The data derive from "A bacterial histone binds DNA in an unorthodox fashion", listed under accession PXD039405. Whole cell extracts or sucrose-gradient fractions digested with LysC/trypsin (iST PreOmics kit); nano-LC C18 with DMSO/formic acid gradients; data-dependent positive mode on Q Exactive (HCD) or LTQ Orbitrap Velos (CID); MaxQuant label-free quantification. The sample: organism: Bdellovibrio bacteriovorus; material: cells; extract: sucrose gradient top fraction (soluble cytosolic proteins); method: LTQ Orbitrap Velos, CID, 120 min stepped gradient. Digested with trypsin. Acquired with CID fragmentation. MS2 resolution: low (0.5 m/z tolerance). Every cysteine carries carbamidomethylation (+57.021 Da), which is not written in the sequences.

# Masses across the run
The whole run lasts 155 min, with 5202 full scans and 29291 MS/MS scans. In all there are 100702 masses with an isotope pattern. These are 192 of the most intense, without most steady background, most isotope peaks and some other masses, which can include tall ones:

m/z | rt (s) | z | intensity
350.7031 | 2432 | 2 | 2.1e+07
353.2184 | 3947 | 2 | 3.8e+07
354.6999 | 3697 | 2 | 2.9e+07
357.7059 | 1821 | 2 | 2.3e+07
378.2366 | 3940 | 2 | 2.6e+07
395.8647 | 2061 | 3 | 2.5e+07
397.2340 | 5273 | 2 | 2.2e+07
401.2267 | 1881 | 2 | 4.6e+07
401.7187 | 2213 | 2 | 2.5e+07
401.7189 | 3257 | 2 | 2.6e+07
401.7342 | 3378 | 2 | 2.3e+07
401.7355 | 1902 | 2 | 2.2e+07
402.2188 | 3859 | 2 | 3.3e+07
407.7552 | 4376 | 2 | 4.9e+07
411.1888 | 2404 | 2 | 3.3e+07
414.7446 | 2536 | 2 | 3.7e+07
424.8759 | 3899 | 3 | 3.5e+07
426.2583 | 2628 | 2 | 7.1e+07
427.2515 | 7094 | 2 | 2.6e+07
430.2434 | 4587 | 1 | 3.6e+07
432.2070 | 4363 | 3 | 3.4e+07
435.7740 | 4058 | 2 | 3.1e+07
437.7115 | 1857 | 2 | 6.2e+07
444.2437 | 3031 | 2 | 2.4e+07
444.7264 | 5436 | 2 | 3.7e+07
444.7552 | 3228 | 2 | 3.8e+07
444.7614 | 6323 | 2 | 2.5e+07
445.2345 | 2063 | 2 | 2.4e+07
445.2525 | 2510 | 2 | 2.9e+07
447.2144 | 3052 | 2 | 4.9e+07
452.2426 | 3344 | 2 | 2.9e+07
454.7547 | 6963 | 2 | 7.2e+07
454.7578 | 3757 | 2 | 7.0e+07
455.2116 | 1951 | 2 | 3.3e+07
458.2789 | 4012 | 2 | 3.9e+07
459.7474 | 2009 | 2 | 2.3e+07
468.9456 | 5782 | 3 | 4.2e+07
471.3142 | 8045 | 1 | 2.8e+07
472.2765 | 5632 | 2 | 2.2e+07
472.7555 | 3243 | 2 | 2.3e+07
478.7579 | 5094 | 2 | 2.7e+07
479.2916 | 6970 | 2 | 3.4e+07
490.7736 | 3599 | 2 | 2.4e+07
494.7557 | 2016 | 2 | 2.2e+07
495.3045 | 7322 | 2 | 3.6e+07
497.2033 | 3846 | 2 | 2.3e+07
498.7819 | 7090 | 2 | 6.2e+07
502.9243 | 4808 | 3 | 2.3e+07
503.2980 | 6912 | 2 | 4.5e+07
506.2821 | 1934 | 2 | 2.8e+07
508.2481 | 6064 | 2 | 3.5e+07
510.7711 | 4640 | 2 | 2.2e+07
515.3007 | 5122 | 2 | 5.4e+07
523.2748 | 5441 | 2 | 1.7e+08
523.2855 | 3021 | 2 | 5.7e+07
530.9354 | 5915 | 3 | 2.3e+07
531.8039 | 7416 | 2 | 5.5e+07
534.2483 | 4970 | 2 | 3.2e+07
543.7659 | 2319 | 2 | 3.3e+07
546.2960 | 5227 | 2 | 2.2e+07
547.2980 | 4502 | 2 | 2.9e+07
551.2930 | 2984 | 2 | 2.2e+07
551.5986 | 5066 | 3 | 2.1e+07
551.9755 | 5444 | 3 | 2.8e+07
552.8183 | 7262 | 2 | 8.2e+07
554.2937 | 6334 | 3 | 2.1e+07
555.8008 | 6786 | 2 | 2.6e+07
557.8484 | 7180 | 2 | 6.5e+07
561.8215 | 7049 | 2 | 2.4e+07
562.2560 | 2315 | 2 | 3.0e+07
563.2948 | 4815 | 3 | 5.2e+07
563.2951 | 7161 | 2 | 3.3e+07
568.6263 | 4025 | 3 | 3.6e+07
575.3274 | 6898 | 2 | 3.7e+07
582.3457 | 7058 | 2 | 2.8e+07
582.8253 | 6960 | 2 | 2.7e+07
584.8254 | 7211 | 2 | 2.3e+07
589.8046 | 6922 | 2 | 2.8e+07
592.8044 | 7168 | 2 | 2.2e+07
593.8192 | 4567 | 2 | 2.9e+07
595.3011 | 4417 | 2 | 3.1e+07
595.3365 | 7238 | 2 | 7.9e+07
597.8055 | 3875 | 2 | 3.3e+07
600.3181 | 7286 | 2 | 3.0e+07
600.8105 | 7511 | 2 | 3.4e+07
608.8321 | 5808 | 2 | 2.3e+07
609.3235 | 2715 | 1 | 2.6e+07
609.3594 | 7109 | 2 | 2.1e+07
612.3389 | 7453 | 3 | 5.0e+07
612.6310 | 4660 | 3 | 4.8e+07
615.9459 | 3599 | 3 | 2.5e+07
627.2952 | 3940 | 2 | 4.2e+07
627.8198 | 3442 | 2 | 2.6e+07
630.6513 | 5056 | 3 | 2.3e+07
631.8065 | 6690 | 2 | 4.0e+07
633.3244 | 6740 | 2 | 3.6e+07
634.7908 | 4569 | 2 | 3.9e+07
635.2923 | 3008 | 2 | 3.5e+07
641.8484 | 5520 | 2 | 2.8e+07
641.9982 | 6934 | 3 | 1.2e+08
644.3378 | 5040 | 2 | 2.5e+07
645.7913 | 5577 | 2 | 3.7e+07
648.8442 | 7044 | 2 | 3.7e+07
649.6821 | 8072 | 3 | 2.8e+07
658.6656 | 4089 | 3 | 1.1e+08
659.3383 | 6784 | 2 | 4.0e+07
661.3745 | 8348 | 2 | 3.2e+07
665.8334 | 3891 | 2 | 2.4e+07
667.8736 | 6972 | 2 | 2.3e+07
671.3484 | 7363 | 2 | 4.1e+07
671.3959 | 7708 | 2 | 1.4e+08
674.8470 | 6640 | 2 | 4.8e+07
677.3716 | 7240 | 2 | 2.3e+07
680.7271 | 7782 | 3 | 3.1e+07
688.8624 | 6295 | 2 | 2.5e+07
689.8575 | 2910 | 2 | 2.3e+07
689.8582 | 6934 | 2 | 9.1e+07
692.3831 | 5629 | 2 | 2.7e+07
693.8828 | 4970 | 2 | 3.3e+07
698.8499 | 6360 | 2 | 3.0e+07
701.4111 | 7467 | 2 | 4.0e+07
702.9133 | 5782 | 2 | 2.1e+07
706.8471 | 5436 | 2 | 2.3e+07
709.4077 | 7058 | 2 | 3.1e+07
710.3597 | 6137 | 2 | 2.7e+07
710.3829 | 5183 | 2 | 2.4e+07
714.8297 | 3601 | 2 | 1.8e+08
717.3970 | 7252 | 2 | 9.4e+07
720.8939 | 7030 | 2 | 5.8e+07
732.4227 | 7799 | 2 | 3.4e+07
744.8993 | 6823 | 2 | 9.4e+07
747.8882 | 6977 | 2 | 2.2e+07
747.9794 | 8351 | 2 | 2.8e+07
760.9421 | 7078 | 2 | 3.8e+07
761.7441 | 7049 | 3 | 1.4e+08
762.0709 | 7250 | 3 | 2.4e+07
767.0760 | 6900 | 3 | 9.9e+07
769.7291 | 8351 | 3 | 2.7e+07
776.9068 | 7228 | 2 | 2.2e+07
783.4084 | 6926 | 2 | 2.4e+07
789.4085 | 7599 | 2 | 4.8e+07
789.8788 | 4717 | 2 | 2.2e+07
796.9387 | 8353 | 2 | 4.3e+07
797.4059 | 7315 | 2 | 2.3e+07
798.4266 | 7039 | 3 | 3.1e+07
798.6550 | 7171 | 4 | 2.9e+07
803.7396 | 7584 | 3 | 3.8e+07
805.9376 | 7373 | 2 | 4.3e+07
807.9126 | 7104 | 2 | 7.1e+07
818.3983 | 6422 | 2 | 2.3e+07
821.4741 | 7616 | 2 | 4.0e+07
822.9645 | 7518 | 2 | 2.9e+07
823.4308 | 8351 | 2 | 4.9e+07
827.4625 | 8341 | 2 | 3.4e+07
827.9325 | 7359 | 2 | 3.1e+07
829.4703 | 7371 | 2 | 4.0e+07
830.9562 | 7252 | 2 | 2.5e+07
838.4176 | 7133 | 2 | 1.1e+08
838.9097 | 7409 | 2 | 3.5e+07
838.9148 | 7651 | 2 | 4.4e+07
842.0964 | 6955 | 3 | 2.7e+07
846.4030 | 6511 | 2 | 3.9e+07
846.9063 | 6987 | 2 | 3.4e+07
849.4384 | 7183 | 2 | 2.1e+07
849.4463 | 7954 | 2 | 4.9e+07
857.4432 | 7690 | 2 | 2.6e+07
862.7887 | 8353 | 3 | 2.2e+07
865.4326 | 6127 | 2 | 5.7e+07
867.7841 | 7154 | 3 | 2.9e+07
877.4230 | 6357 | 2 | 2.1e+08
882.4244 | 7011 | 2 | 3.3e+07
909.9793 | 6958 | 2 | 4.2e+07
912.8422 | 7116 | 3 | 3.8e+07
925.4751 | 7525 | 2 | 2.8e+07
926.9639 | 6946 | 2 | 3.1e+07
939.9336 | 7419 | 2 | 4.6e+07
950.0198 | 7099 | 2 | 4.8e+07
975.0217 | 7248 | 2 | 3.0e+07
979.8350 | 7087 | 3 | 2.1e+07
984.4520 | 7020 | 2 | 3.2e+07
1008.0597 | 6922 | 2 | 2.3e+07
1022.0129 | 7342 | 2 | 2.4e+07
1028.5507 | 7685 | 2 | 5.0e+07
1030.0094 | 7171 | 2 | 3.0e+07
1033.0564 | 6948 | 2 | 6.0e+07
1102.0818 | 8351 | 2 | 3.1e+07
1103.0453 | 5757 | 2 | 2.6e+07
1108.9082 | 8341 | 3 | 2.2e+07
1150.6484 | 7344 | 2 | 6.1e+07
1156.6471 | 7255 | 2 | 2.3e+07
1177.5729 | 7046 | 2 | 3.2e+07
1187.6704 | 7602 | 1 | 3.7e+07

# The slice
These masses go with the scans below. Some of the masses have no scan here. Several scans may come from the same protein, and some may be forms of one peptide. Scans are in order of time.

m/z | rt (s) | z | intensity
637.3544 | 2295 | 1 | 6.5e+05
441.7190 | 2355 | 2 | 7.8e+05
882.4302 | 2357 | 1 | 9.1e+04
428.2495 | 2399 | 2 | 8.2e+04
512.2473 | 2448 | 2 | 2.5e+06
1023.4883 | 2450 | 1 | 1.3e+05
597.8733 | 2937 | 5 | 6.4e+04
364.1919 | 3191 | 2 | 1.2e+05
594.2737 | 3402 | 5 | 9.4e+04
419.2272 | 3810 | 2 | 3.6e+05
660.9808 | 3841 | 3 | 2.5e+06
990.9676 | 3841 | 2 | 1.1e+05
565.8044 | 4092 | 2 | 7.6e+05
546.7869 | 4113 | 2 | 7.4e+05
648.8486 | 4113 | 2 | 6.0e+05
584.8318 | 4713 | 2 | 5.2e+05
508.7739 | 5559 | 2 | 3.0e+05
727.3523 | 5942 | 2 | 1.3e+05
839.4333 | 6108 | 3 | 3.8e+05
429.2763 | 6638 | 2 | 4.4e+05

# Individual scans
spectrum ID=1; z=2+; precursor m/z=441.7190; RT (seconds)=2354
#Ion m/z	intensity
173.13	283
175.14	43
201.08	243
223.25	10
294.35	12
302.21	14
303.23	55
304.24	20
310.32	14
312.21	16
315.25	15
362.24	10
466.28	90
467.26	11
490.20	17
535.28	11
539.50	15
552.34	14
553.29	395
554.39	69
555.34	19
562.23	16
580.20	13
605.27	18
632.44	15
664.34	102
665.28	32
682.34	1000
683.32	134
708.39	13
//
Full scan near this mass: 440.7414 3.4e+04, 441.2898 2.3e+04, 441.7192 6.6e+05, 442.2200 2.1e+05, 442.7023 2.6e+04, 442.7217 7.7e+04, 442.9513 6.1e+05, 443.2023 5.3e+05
Ion assignments: y5 682.34; y4 553.29; a2 173.13; b2 201.08; y5 iso1 683.32; y5-18 664.34; y3 466.28; y4 iso1 554.39; y2 303.23; y1 175.14; y3 iso1 467.26
Ranking: {"SLESYQR": "99%"}
Protein: Uncharacterized protein (Bd3119, Q6MIN4)

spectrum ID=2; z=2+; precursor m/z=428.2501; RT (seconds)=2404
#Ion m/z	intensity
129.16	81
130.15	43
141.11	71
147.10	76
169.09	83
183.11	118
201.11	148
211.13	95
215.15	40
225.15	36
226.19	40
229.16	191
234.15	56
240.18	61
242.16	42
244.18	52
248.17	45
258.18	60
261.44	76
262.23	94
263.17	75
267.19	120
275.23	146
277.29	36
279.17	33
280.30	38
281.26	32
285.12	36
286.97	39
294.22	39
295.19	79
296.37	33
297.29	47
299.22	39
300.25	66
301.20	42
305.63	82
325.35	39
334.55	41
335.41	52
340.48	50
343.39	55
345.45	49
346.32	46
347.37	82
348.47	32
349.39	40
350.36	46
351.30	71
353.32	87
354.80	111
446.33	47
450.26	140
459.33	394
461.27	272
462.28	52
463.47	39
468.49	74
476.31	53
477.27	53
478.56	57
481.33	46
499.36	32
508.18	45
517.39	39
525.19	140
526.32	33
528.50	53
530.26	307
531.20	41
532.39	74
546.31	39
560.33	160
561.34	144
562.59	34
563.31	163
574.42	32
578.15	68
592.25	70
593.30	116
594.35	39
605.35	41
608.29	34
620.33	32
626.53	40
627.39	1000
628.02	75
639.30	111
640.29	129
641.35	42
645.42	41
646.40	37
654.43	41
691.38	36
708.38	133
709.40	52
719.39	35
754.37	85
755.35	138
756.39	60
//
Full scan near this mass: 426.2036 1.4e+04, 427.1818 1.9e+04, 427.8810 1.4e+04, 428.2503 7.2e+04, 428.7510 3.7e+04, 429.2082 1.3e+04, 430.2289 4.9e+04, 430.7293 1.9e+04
Ion assignments: y6 627.39; y4 459.33; y5 530.26; b2 229.16; b6-18 563.31; a2 201.11; y2 275.23; b5-18 450.26; b2-18 211.13; y1-18 129.16; y1 147.10; y2-17 258.18; y5 iso1 531.20; b7-18 691.38
Ranking: {"EVPAAIQK": "90%"}
Protein: Small ribosomal subunit protein uS5 (rpsE, P0A7W3, Escherichia coli)

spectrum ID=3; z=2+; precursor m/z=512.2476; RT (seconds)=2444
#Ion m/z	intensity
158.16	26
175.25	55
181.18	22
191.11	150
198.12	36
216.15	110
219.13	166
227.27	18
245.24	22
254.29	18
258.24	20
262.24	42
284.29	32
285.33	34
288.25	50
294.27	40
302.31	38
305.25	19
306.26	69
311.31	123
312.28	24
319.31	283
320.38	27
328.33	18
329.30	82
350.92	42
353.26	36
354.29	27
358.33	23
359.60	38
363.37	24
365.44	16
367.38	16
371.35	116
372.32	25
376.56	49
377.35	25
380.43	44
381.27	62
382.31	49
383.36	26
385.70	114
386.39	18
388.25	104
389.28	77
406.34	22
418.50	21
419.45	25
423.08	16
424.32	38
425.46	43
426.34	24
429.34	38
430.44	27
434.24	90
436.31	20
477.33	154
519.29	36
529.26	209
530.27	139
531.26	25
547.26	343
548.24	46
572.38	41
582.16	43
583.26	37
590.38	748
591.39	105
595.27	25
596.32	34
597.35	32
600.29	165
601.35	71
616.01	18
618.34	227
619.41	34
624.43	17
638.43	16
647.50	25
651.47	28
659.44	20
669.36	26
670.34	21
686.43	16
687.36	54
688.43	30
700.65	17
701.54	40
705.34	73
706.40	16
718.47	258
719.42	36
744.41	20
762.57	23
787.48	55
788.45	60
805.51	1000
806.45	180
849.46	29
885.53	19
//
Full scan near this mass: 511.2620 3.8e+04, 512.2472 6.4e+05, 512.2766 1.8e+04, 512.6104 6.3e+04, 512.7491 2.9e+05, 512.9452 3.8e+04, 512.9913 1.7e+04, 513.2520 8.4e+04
Ion assignments: y8 805.51; y6 590.38; b5 547.26; y3 319.31; y7 718.47; b6 618.34; b5-18 529.26; y8 iso1 806.45; b2 219.13; b6-18 600.29; y5 477.33; a2 191.11; y6 iso1 591.39; y4-18 388.25; b4 434.24; b7 705.34; b3 306.26; y8-17 788.45; y1 175.25; y8-18 787.48; b7-18 687.36; b3-18 288.25; b5 iso1 548.24; y2 262.24; y6-18 572.38; y7 iso1 719.42; b6 iso1 619.41; b9 849.46; y1-17 158.16; b8-18 744.41; b7 iso1 706.40
Ranking: {"SMSQLASGSR": "99%"}
Protein: Flagellin (fliC2, Q6H8R6)

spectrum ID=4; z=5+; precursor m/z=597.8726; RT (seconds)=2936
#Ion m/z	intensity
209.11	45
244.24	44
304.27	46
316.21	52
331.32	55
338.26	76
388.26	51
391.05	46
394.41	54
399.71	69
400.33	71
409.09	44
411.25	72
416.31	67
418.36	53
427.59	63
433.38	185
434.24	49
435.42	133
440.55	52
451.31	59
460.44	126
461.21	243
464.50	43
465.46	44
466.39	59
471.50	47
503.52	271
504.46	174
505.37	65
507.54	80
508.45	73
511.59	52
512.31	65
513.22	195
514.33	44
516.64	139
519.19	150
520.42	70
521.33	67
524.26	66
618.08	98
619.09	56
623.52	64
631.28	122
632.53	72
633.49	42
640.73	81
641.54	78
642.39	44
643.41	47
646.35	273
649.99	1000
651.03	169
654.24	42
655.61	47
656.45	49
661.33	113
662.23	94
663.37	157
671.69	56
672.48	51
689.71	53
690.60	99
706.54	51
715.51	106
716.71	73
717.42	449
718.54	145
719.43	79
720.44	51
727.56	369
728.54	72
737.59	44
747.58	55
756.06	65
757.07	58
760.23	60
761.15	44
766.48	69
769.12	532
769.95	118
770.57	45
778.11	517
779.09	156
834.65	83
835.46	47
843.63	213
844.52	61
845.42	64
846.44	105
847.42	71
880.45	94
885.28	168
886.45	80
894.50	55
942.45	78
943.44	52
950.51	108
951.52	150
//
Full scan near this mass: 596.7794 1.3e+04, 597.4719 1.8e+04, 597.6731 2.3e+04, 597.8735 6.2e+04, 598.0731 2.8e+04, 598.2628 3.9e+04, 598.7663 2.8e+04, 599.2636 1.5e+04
Ion assignments: y11^2 649.99; b13^2 778.11; b12^2 727.56; b14^2 843.63; b4 513.22; b11^2 663.37; y7^2 435.42; y5 661.33; y12^2 715.51; y4 524.26; b4 iso1 514.33
Ranking: {"NIREEQDSHSEQTMTQSIAHHTM[Oxidation]TR via the M+2 peak": "75%", "NIREEQDSHSEQ[Deamidated]TMTQSIAHHTM[Oxidation]TR via the M+1 peak": "10%", "NIREEQDSHSEQTMTQ[Deamidated]SIAHHTM[Oxidation]TR via the M+1 peak": "5%"}
The extra dalton could be deamidation or an isotope peak.
Protein: Uncharacterized protein (Bd3119, Q6MIN4)

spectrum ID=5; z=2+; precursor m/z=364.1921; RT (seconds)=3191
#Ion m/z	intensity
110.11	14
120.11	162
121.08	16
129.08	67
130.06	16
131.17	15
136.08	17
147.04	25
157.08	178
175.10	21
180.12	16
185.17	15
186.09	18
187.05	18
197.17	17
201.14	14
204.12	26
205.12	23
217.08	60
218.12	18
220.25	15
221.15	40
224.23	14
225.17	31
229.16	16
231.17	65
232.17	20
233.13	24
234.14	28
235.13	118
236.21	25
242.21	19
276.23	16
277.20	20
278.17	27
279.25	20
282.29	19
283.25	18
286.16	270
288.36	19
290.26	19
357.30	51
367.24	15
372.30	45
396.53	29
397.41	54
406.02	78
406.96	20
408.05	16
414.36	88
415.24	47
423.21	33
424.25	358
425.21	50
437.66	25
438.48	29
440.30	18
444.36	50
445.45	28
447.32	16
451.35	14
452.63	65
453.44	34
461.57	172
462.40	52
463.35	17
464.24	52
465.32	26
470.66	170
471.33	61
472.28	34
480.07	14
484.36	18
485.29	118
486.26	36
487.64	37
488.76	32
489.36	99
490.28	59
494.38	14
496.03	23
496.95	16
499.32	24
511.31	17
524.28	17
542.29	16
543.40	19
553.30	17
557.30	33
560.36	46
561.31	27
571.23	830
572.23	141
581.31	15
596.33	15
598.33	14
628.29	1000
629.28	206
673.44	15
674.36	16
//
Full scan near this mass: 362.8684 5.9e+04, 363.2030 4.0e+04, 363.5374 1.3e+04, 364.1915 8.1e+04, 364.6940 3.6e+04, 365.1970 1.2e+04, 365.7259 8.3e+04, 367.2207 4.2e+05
Ion assignments: y6 628.29; y5 571.23; y4 424.25; b3-18 or y5^2 286.16; y6 iso1 629.28; b2 157.08; immonium F 120.11; y5 iso1 572.23; y4 iso1 425.21; y2 204.12; y1 147.04
Ranking: {"VGFGYGK": "99%"}
Protein: Small ribosomal subunit protein uS5 (rpsE, P0A7W3, Escherichia coli)

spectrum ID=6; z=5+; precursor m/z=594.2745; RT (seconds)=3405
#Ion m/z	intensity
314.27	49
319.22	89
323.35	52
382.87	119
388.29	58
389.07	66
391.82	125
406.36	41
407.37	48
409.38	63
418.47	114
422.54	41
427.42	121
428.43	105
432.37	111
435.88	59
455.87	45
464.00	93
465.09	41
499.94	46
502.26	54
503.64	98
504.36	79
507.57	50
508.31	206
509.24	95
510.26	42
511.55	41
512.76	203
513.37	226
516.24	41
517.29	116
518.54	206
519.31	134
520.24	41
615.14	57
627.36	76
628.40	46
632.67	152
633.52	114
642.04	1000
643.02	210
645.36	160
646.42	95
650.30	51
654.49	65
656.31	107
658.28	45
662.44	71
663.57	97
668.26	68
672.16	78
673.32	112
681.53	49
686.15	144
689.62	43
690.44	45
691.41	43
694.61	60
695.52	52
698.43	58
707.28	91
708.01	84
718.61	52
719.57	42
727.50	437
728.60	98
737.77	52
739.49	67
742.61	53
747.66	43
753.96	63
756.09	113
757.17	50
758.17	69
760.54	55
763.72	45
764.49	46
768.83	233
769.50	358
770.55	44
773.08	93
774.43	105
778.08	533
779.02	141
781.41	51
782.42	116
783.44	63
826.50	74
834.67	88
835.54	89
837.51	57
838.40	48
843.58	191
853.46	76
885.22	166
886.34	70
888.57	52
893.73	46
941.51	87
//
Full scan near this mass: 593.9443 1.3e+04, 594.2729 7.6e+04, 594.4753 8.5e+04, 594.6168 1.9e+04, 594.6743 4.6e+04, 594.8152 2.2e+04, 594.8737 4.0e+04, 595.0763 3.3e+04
Ion assignments: y11^2 642.04; b13^2 778.08; b12^2 727.50; b4 513.37; y4 508.31; b14^2 843.58; y5 645.36; y6^2 391.82; y7^2 427.42; y6 782.42; b11^2 663.57; y4 iso1 509.24; y7 853.46; y5-18 627.36; y6 iso1 783.44
Ranking: {"NIREEQDSHSEQTMTQSIAHHTMTR": "99%"}
Protein: Uncharacterized protein (Bd3119, Q6MIN4)

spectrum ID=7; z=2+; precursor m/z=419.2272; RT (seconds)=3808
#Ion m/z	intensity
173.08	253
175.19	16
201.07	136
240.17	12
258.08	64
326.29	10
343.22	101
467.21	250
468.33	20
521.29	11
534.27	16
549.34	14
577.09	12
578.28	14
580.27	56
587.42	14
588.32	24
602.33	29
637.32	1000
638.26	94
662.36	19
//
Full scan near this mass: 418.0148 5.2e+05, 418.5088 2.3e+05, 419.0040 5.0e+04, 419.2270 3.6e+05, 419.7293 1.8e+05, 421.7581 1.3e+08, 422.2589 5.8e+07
Ion assignments: y5 637.32; a2 173.08; y3 467.21; b2 201.07; a4 343.22; y5 iso1 638.26; b3 258.08; y4 580.27; y3 iso1 468.33; b5 534.27
Ranking: {"SLGLYER": "99%"}
Protein: Uncharacterized protein (Bd3119, Q6MIN4)

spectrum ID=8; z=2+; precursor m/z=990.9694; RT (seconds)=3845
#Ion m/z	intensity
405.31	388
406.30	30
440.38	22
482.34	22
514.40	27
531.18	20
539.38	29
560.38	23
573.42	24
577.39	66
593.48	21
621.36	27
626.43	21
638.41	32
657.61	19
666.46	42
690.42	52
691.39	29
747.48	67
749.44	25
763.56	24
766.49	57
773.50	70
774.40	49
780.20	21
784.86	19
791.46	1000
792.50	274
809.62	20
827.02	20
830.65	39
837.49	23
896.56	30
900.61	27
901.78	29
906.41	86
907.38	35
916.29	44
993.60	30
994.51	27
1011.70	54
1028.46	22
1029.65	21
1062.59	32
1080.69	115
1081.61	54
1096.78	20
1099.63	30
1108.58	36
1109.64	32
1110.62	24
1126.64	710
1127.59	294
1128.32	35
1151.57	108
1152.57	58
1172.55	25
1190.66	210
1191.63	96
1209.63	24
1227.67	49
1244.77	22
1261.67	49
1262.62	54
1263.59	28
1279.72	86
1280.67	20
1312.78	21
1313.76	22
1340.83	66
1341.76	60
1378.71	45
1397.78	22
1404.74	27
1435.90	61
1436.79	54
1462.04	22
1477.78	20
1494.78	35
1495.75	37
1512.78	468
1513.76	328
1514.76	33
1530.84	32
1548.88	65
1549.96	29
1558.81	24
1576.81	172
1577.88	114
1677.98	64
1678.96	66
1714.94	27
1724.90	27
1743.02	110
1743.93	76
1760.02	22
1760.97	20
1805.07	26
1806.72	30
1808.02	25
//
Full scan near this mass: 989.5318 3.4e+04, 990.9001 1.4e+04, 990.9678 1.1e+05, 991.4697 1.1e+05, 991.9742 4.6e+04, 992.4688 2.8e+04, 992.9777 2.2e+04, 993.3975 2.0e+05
Ion assignments: y7 791.46; y3 or a3 405.31; y7 iso1 792.50; b11 1190.66; b15 1576.81; y10 1080.69; b15 iso1 1577.88; y11 1151.57; b11 iso1 1191.63; y12 1279.72; y8 906.41; y7-18 773.50; y5 577.39; y11 iso1 1152.57; y10 iso1 1081.61; y12-17 1262.62; y6 690.42; y12-18 1261.67; y13 1378.71; y8 iso1 907.38; y15-18 1530.84; y10-18 1062.59; y9 993.60; y6 iso1 691.39; y12-17 iso1 1263.59; b13 1404.74; b15-18 1558.81; y5-17 560.38; y12 iso1 1280.67
Ranking: {"M[Oxidation]RELGVQASSDTIGDTER": "99%"}
Protein: Flagellin (fliC2, Q6H8R6)

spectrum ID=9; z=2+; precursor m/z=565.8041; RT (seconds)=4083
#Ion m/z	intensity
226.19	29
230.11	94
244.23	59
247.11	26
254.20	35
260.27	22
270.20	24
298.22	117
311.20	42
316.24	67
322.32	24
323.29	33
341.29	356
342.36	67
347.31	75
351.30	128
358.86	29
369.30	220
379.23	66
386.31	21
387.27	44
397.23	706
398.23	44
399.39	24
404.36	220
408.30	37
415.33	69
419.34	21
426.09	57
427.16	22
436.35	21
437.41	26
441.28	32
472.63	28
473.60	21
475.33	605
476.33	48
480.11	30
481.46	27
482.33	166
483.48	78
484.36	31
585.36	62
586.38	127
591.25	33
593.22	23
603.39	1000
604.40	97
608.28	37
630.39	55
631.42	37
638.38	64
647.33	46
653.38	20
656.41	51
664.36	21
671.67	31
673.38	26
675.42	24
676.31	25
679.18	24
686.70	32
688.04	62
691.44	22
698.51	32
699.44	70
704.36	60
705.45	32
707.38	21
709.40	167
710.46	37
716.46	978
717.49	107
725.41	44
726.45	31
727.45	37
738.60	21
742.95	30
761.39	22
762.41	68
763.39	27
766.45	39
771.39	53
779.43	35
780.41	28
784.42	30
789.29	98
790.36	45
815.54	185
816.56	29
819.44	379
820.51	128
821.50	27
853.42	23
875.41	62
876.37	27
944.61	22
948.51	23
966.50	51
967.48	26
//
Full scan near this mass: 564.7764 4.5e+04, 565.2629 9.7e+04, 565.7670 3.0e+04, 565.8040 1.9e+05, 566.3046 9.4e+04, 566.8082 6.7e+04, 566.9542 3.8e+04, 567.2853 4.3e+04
Ion assignments: y6 603.39; y7 716.46; b4-18 397.23; y5 475.33; y4 404.36; y8 815.54; b7-18 709.40; y6-17 586.38; b3-18 298.22; y7 iso1 717.49; y6 iso1 604.40; y3 347.31; b4 415.33; b3 316.24; b6-18 638.38; y6-18 585.36; b10-18 966.50; b6 656.41; y5 iso1 476.33; b4-18 iso1 398.23; b8-18 766.45; b7 727.45; y7-18 698.51; b8 784.42; y8 iso1 816.56; b9-18 853.42; y9 944.61; y2 260.27; y4-18 386.31
Ranking: {"EGEVLQAGSLK": "99%"}
Protein: Metallo-beta-lactamase superfamily protein (Bd1301, Q6MNF6)

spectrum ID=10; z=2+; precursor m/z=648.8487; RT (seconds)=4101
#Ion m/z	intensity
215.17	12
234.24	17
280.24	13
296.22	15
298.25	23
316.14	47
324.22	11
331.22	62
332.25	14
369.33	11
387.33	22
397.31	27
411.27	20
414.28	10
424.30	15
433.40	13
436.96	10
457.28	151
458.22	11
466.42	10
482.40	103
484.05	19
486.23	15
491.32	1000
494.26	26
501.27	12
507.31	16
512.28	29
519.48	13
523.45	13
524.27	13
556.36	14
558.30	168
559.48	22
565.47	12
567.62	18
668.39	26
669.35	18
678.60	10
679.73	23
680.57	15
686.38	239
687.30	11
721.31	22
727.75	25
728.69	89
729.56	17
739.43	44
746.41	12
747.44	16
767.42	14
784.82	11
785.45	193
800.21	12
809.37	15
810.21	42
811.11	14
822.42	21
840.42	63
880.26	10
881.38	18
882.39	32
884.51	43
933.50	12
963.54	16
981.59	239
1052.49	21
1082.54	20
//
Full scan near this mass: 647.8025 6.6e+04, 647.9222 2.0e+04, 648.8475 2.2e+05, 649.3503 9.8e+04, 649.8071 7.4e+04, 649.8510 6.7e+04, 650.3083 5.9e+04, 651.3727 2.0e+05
Ion assignments: y9^2 491.32; y6 686.38; y9 981.59; y7 785.45; y5 558.30; y4 457.28; y9-18^2 482.40; b8 840.42; b3 316.14; b7 739.43; y8 884.51; b5 512.28; b5-18 494.26; y6-18 668.39; b3-18 298.25; b7-18 721.31; y5 iso1 559.48; b8-18 822.42; y10 1082.54; y6 iso1 687.30; y4 iso1 458.22
Ranking: {"DVTPVVQTPANR": "99%"}
Protein: Uncharacterized protein (Bd3119, Q6MIN4)

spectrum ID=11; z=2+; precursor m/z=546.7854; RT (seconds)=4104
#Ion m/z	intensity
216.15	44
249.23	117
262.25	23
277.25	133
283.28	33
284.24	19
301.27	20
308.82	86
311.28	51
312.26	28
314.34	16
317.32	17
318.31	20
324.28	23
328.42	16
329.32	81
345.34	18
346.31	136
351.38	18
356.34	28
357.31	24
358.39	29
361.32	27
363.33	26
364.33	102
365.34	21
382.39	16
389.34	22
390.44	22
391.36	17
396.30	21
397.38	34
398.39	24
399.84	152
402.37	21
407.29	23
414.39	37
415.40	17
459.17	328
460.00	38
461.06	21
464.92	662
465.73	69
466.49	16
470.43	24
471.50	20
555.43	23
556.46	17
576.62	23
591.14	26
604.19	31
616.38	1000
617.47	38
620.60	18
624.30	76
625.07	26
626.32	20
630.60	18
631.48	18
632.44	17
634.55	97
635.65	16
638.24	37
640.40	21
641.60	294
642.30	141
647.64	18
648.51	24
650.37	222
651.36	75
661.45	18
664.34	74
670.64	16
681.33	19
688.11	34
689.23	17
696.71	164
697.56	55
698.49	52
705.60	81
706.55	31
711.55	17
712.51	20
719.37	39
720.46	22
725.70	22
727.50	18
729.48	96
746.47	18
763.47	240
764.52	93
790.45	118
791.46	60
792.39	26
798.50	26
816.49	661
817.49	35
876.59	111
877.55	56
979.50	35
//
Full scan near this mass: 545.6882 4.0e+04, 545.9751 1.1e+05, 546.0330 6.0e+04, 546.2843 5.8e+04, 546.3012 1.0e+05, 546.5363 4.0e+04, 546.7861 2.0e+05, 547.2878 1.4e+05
Ion assignments: y5 616.38; y7 816.49; y7-18^2 399.84; b3-18 346.31; b2 277.25; a2 249.23; b3 364.33; y6 729.48; y5^2 308.82; y5 iso1 617.47; y8 979.50; b7 817.49; y7-18 798.50
Ranking: {"IYSLPENTR": "98%"}
Protein: Metallo-beta-lactamase superfamily protein (Bd1301, Q6MNF6)

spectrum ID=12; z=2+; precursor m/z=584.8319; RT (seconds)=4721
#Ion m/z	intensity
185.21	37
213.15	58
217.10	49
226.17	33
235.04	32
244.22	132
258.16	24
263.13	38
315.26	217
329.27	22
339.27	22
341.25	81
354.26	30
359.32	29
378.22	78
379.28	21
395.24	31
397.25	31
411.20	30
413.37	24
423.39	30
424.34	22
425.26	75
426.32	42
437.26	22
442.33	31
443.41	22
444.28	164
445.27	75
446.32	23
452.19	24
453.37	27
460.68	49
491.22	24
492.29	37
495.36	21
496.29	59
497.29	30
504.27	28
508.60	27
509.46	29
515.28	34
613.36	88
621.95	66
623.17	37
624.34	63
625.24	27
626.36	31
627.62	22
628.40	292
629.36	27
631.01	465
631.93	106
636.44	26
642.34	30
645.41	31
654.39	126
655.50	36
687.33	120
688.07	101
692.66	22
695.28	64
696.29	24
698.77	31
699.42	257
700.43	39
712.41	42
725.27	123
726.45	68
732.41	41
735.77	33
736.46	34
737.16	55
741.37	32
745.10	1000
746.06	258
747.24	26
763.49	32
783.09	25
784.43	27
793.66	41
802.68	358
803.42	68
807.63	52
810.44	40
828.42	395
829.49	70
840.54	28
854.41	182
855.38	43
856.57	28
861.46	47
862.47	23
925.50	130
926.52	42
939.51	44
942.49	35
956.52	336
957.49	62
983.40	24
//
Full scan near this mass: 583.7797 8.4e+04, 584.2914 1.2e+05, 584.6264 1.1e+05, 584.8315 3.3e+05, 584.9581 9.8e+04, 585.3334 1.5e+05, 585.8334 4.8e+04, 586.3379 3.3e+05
Ion assignments: y8 828.42; y9 956.52; y6 628.40; y7 699.42; y3 315.26; b8 854.41; y4 444.28; y2 244.22; b9 925.50; b6 654.39; b3 341.25; y8 iso1 829.49; y9 iso1 957.49; b2 213.15; y9-17 939.51; b8 iso1 855.38; b9 iso1 926.52; y8-18 810.44; y7 iso1 700.43; a2 185.21; b6 iso1 655.50; y5 515.28; y2-18 226.17; a4 442.33; y6 iso1 629.36; b6-18 636.44; b4-18 452.19
Ranking: {"VLQEALAEAPK": "99%"}
Protein: Uncharacterized protein (Bd3119, Q6MIN4)

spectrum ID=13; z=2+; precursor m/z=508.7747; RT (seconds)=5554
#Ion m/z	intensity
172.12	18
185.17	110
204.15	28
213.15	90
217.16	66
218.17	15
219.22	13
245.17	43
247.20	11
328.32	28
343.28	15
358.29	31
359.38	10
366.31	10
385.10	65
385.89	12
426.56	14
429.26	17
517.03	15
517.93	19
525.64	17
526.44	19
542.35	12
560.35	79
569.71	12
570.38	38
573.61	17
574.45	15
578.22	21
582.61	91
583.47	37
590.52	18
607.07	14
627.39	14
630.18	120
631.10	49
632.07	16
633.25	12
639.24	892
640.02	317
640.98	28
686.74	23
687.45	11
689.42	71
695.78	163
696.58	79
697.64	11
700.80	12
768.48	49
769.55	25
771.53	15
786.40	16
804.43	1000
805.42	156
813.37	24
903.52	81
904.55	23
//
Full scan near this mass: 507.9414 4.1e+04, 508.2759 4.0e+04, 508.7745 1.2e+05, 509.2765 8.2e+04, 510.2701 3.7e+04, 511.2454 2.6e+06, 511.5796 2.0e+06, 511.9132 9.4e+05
Ion assignments: y7 804.43; y7 iso1 805.42; a2 185.17; b2 213.15; y8 903.52; y5 560.35; y6 689.42; b5 570.38; y2 204.15; b3 328.32; b7 813.37; y8 iso1 904.55
Ranking: {"IVDELGWGK": "99%"}
Protein: Putative hydrolase (Bd3462, Q6MHS7)

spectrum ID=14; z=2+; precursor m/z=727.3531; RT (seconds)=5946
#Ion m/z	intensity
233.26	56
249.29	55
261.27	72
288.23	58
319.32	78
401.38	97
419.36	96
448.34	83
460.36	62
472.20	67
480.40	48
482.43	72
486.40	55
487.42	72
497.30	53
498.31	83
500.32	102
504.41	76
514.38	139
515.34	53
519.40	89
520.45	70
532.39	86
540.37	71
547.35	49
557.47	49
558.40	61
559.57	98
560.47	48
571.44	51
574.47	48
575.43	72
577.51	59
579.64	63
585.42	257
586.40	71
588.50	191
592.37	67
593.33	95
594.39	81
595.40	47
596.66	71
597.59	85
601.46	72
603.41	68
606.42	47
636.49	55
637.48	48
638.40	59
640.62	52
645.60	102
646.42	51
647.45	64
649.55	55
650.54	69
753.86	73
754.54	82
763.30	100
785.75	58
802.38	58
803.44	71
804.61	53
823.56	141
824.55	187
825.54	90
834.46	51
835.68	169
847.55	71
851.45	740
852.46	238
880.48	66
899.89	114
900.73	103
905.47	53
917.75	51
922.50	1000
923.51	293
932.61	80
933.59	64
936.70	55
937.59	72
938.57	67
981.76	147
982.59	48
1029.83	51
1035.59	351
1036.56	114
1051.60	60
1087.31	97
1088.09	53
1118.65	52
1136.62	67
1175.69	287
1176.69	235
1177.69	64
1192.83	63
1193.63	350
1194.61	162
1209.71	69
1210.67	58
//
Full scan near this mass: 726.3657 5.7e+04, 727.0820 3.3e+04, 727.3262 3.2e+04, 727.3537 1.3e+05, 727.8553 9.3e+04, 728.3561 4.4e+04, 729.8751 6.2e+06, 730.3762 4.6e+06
Ion assignments: y9 922.50; y8 851.45; y10 1035.59; y12 1193.63; y9 iso1 923.51; b12-17 or y12-18 1175.69; b6-18 585.42; y8 iso1 852.46; y12-18^2 or y6-18 588.50; y12 iso1 1194.61; b5-18 514.38; y10 iso1 1036.56; b4-18 401.38; b4 419.36; y5 519.40; b5 532.39; y12^2 597.59; y4 448.34; y3 319.32; a5 504.41; a6 575.43; b2 261.27; b6-18 iso1 586.40; b6 603.41; y11 1136.62; a2 233.26; y9-17 905.47; b5-18 iso1 515.34; y8-17 834.46; y6 606.42
Ranking: {"LFGTLAMNSAEGDK": "99%"}
Protein: UDP-N-acetyl-D-quinovosamine 4-epimerase (Bd1697, Q6MMD8)

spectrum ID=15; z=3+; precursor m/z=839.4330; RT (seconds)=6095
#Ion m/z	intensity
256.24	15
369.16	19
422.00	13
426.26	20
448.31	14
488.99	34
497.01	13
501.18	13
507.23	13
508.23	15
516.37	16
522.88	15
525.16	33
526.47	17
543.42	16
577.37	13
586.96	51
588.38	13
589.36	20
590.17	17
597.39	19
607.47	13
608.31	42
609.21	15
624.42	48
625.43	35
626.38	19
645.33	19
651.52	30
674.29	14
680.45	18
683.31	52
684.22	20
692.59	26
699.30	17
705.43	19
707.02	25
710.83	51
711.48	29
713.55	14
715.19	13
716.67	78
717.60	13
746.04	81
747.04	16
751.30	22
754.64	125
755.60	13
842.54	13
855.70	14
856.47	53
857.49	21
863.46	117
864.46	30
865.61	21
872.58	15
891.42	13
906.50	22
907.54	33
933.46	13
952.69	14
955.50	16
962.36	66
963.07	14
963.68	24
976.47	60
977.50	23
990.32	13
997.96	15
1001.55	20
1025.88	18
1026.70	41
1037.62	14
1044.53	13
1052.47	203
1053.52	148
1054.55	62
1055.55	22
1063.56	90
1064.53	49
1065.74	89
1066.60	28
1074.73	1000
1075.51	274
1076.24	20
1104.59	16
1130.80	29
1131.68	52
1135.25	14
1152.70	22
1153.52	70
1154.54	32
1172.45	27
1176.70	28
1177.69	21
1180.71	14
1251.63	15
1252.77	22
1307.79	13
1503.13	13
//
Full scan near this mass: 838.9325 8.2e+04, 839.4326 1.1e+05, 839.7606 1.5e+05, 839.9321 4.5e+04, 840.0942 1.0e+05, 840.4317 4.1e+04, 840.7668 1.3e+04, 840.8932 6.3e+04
Ion assignments: y20^2 1074.73; y21^3 754.64; y20-18^2 1065.74; y9 976.47; y9^2 488.99; b8 651.52; b14^2 707.02; y9 iso1 977.50; y7 751.30
Ranking: {"GVVIPGAGHWVHSDQPQAFSEAVK": "90%"}
Protein: Putative hydrolase (Bd3462, Q6MHS7)

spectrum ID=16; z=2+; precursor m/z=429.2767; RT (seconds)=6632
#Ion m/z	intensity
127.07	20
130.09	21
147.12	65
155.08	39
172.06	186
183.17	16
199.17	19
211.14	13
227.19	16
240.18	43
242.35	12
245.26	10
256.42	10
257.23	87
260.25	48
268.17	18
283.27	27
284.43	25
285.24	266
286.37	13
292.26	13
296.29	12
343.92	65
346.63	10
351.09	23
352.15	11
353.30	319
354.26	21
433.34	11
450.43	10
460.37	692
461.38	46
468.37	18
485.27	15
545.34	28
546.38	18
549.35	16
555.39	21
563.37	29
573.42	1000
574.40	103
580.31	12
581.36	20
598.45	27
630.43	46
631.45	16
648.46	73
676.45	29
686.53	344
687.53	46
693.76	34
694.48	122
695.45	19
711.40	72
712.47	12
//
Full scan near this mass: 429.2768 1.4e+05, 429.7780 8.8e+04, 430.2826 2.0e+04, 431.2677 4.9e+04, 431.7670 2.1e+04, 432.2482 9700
Ion assignments: y5 573.42; y4 460.37; y6 686.53; b3 285.24; b2 172.06; b7-17 694.48; y5 iso1 574.40; a3 257.23; b7 711.40; y6^2 343.92; y1 147.12; y2 260.25; y4 iso1 461.38; y6 iso1 687.53; b2-17 155.08; b6 598.45; y5-18 555.39; y1-17 130.09; b6-17 581.36; b7-17 iso1 695.45; b7 iso1 712.47
Ranking: {"GNILSLIK": "99%"}
Protein: UDP-N-acetyl-D-quinovosamine 4-epimerase (Bd1697, Q6MMD8)

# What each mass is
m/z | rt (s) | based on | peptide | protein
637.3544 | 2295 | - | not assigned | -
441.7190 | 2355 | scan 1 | SLESYQR | Uncharacterized protein (Q6MIN4)
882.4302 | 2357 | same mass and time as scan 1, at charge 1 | SLESYQR | Uncharacterized protein (Q6MIN4)
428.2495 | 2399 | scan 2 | EVPAAIQK | rpsE
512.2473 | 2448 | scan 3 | SMSQLASGSR | fliC2
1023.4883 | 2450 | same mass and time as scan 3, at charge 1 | SMSQLASGSR | fliC2
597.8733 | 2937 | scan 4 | NIREEQDSHSEQTMTQSIAHHTM[Oxidation]TR via the M+2 peak (uncertain) | Uncharacterized protein (Q6MIN4)
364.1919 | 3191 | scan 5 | VGFGYGK | rpsE
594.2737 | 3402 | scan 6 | NIREEQDSHSEQTMTQSIAHHTMTR | Uncharacterized protein (Q6MIN4)
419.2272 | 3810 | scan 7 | SLGLYER | Uncharacterized protein (Q6MIN4)
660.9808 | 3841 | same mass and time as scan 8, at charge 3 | M[Oxidation]RELGVQASSDTIGDTER | fliC2
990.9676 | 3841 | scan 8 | M[Oxidation]RELGVQASSDTIGDTER | fliC2
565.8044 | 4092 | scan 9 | EGEVLQAGSLK | Metallo-beta-lactamase superfamily protein (Q6MNF6)
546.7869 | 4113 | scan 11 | IYSLPENTR | Metallo-beta-lactamase superfamily protein (Q6MNF6)
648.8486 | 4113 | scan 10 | DVTPVVQTPANR | Uncharacterized protein (Q6MIN4)
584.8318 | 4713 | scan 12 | VLQEALAEAPK | Uncharacterized protein (Q6MIN4)
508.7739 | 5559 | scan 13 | IVDELGWGK | Putative hydrolase (Q6MHS7)
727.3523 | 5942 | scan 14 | LFGTLAMNSAEGDK | UDP-N-acetyl-D-quinovosamine 4-epimerase (Q6MMD8)
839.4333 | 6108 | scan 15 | GVVIPGAGHWVHSDQPQAFSEAVK | Putative hydrolase (Q6MHS7)
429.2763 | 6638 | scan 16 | GNILSLIK | UDP-N-acetyl-D-quinovosamine 4-epimerase (Q6MMD8)

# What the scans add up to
- Scans 1, 4, 6, 7, 10 and 12: 5 peptides of Uncharacterized protein (Bd3119, Q6MIN4). These scans cover residues 68-92, 122-133, 205-218 and 466-476 of its 590 residues.
- Scans 2 and 5: 2 peptides of Small ribosomal subunit protein uS5 (rpsE, P0A7W3, Escherichia coli). These scans cover residues 46-52 and 55-62 of its 167 residues.
- Scans 3 and 8: 2 peptides of Flagellin (fliC2, Q6H8R6). These scans cover residues 28-37 and 92-109 of its 277 residues.
- Scans 9 and 11: 2 peptides of Metallo-beta-lactamase superfamily protein (Bd1301, Q6MNF6). These scans cover residues 126-136 and 192-200 of its 286 residues.
- Scans 13 and 15: 2 peptides of Putative hydrolase (Bd3462, Q6MHS7). These scans cover residues 76-84 and 242-265 of its 271 residues.
- Scans 14 and 16: 2 peptides of UDP-N-acetyl-D-quinovosamine 4-epimerase (Bd1697, Q6MMD8). These scans cover residues 159-166 and 256-269 of its 289 residues.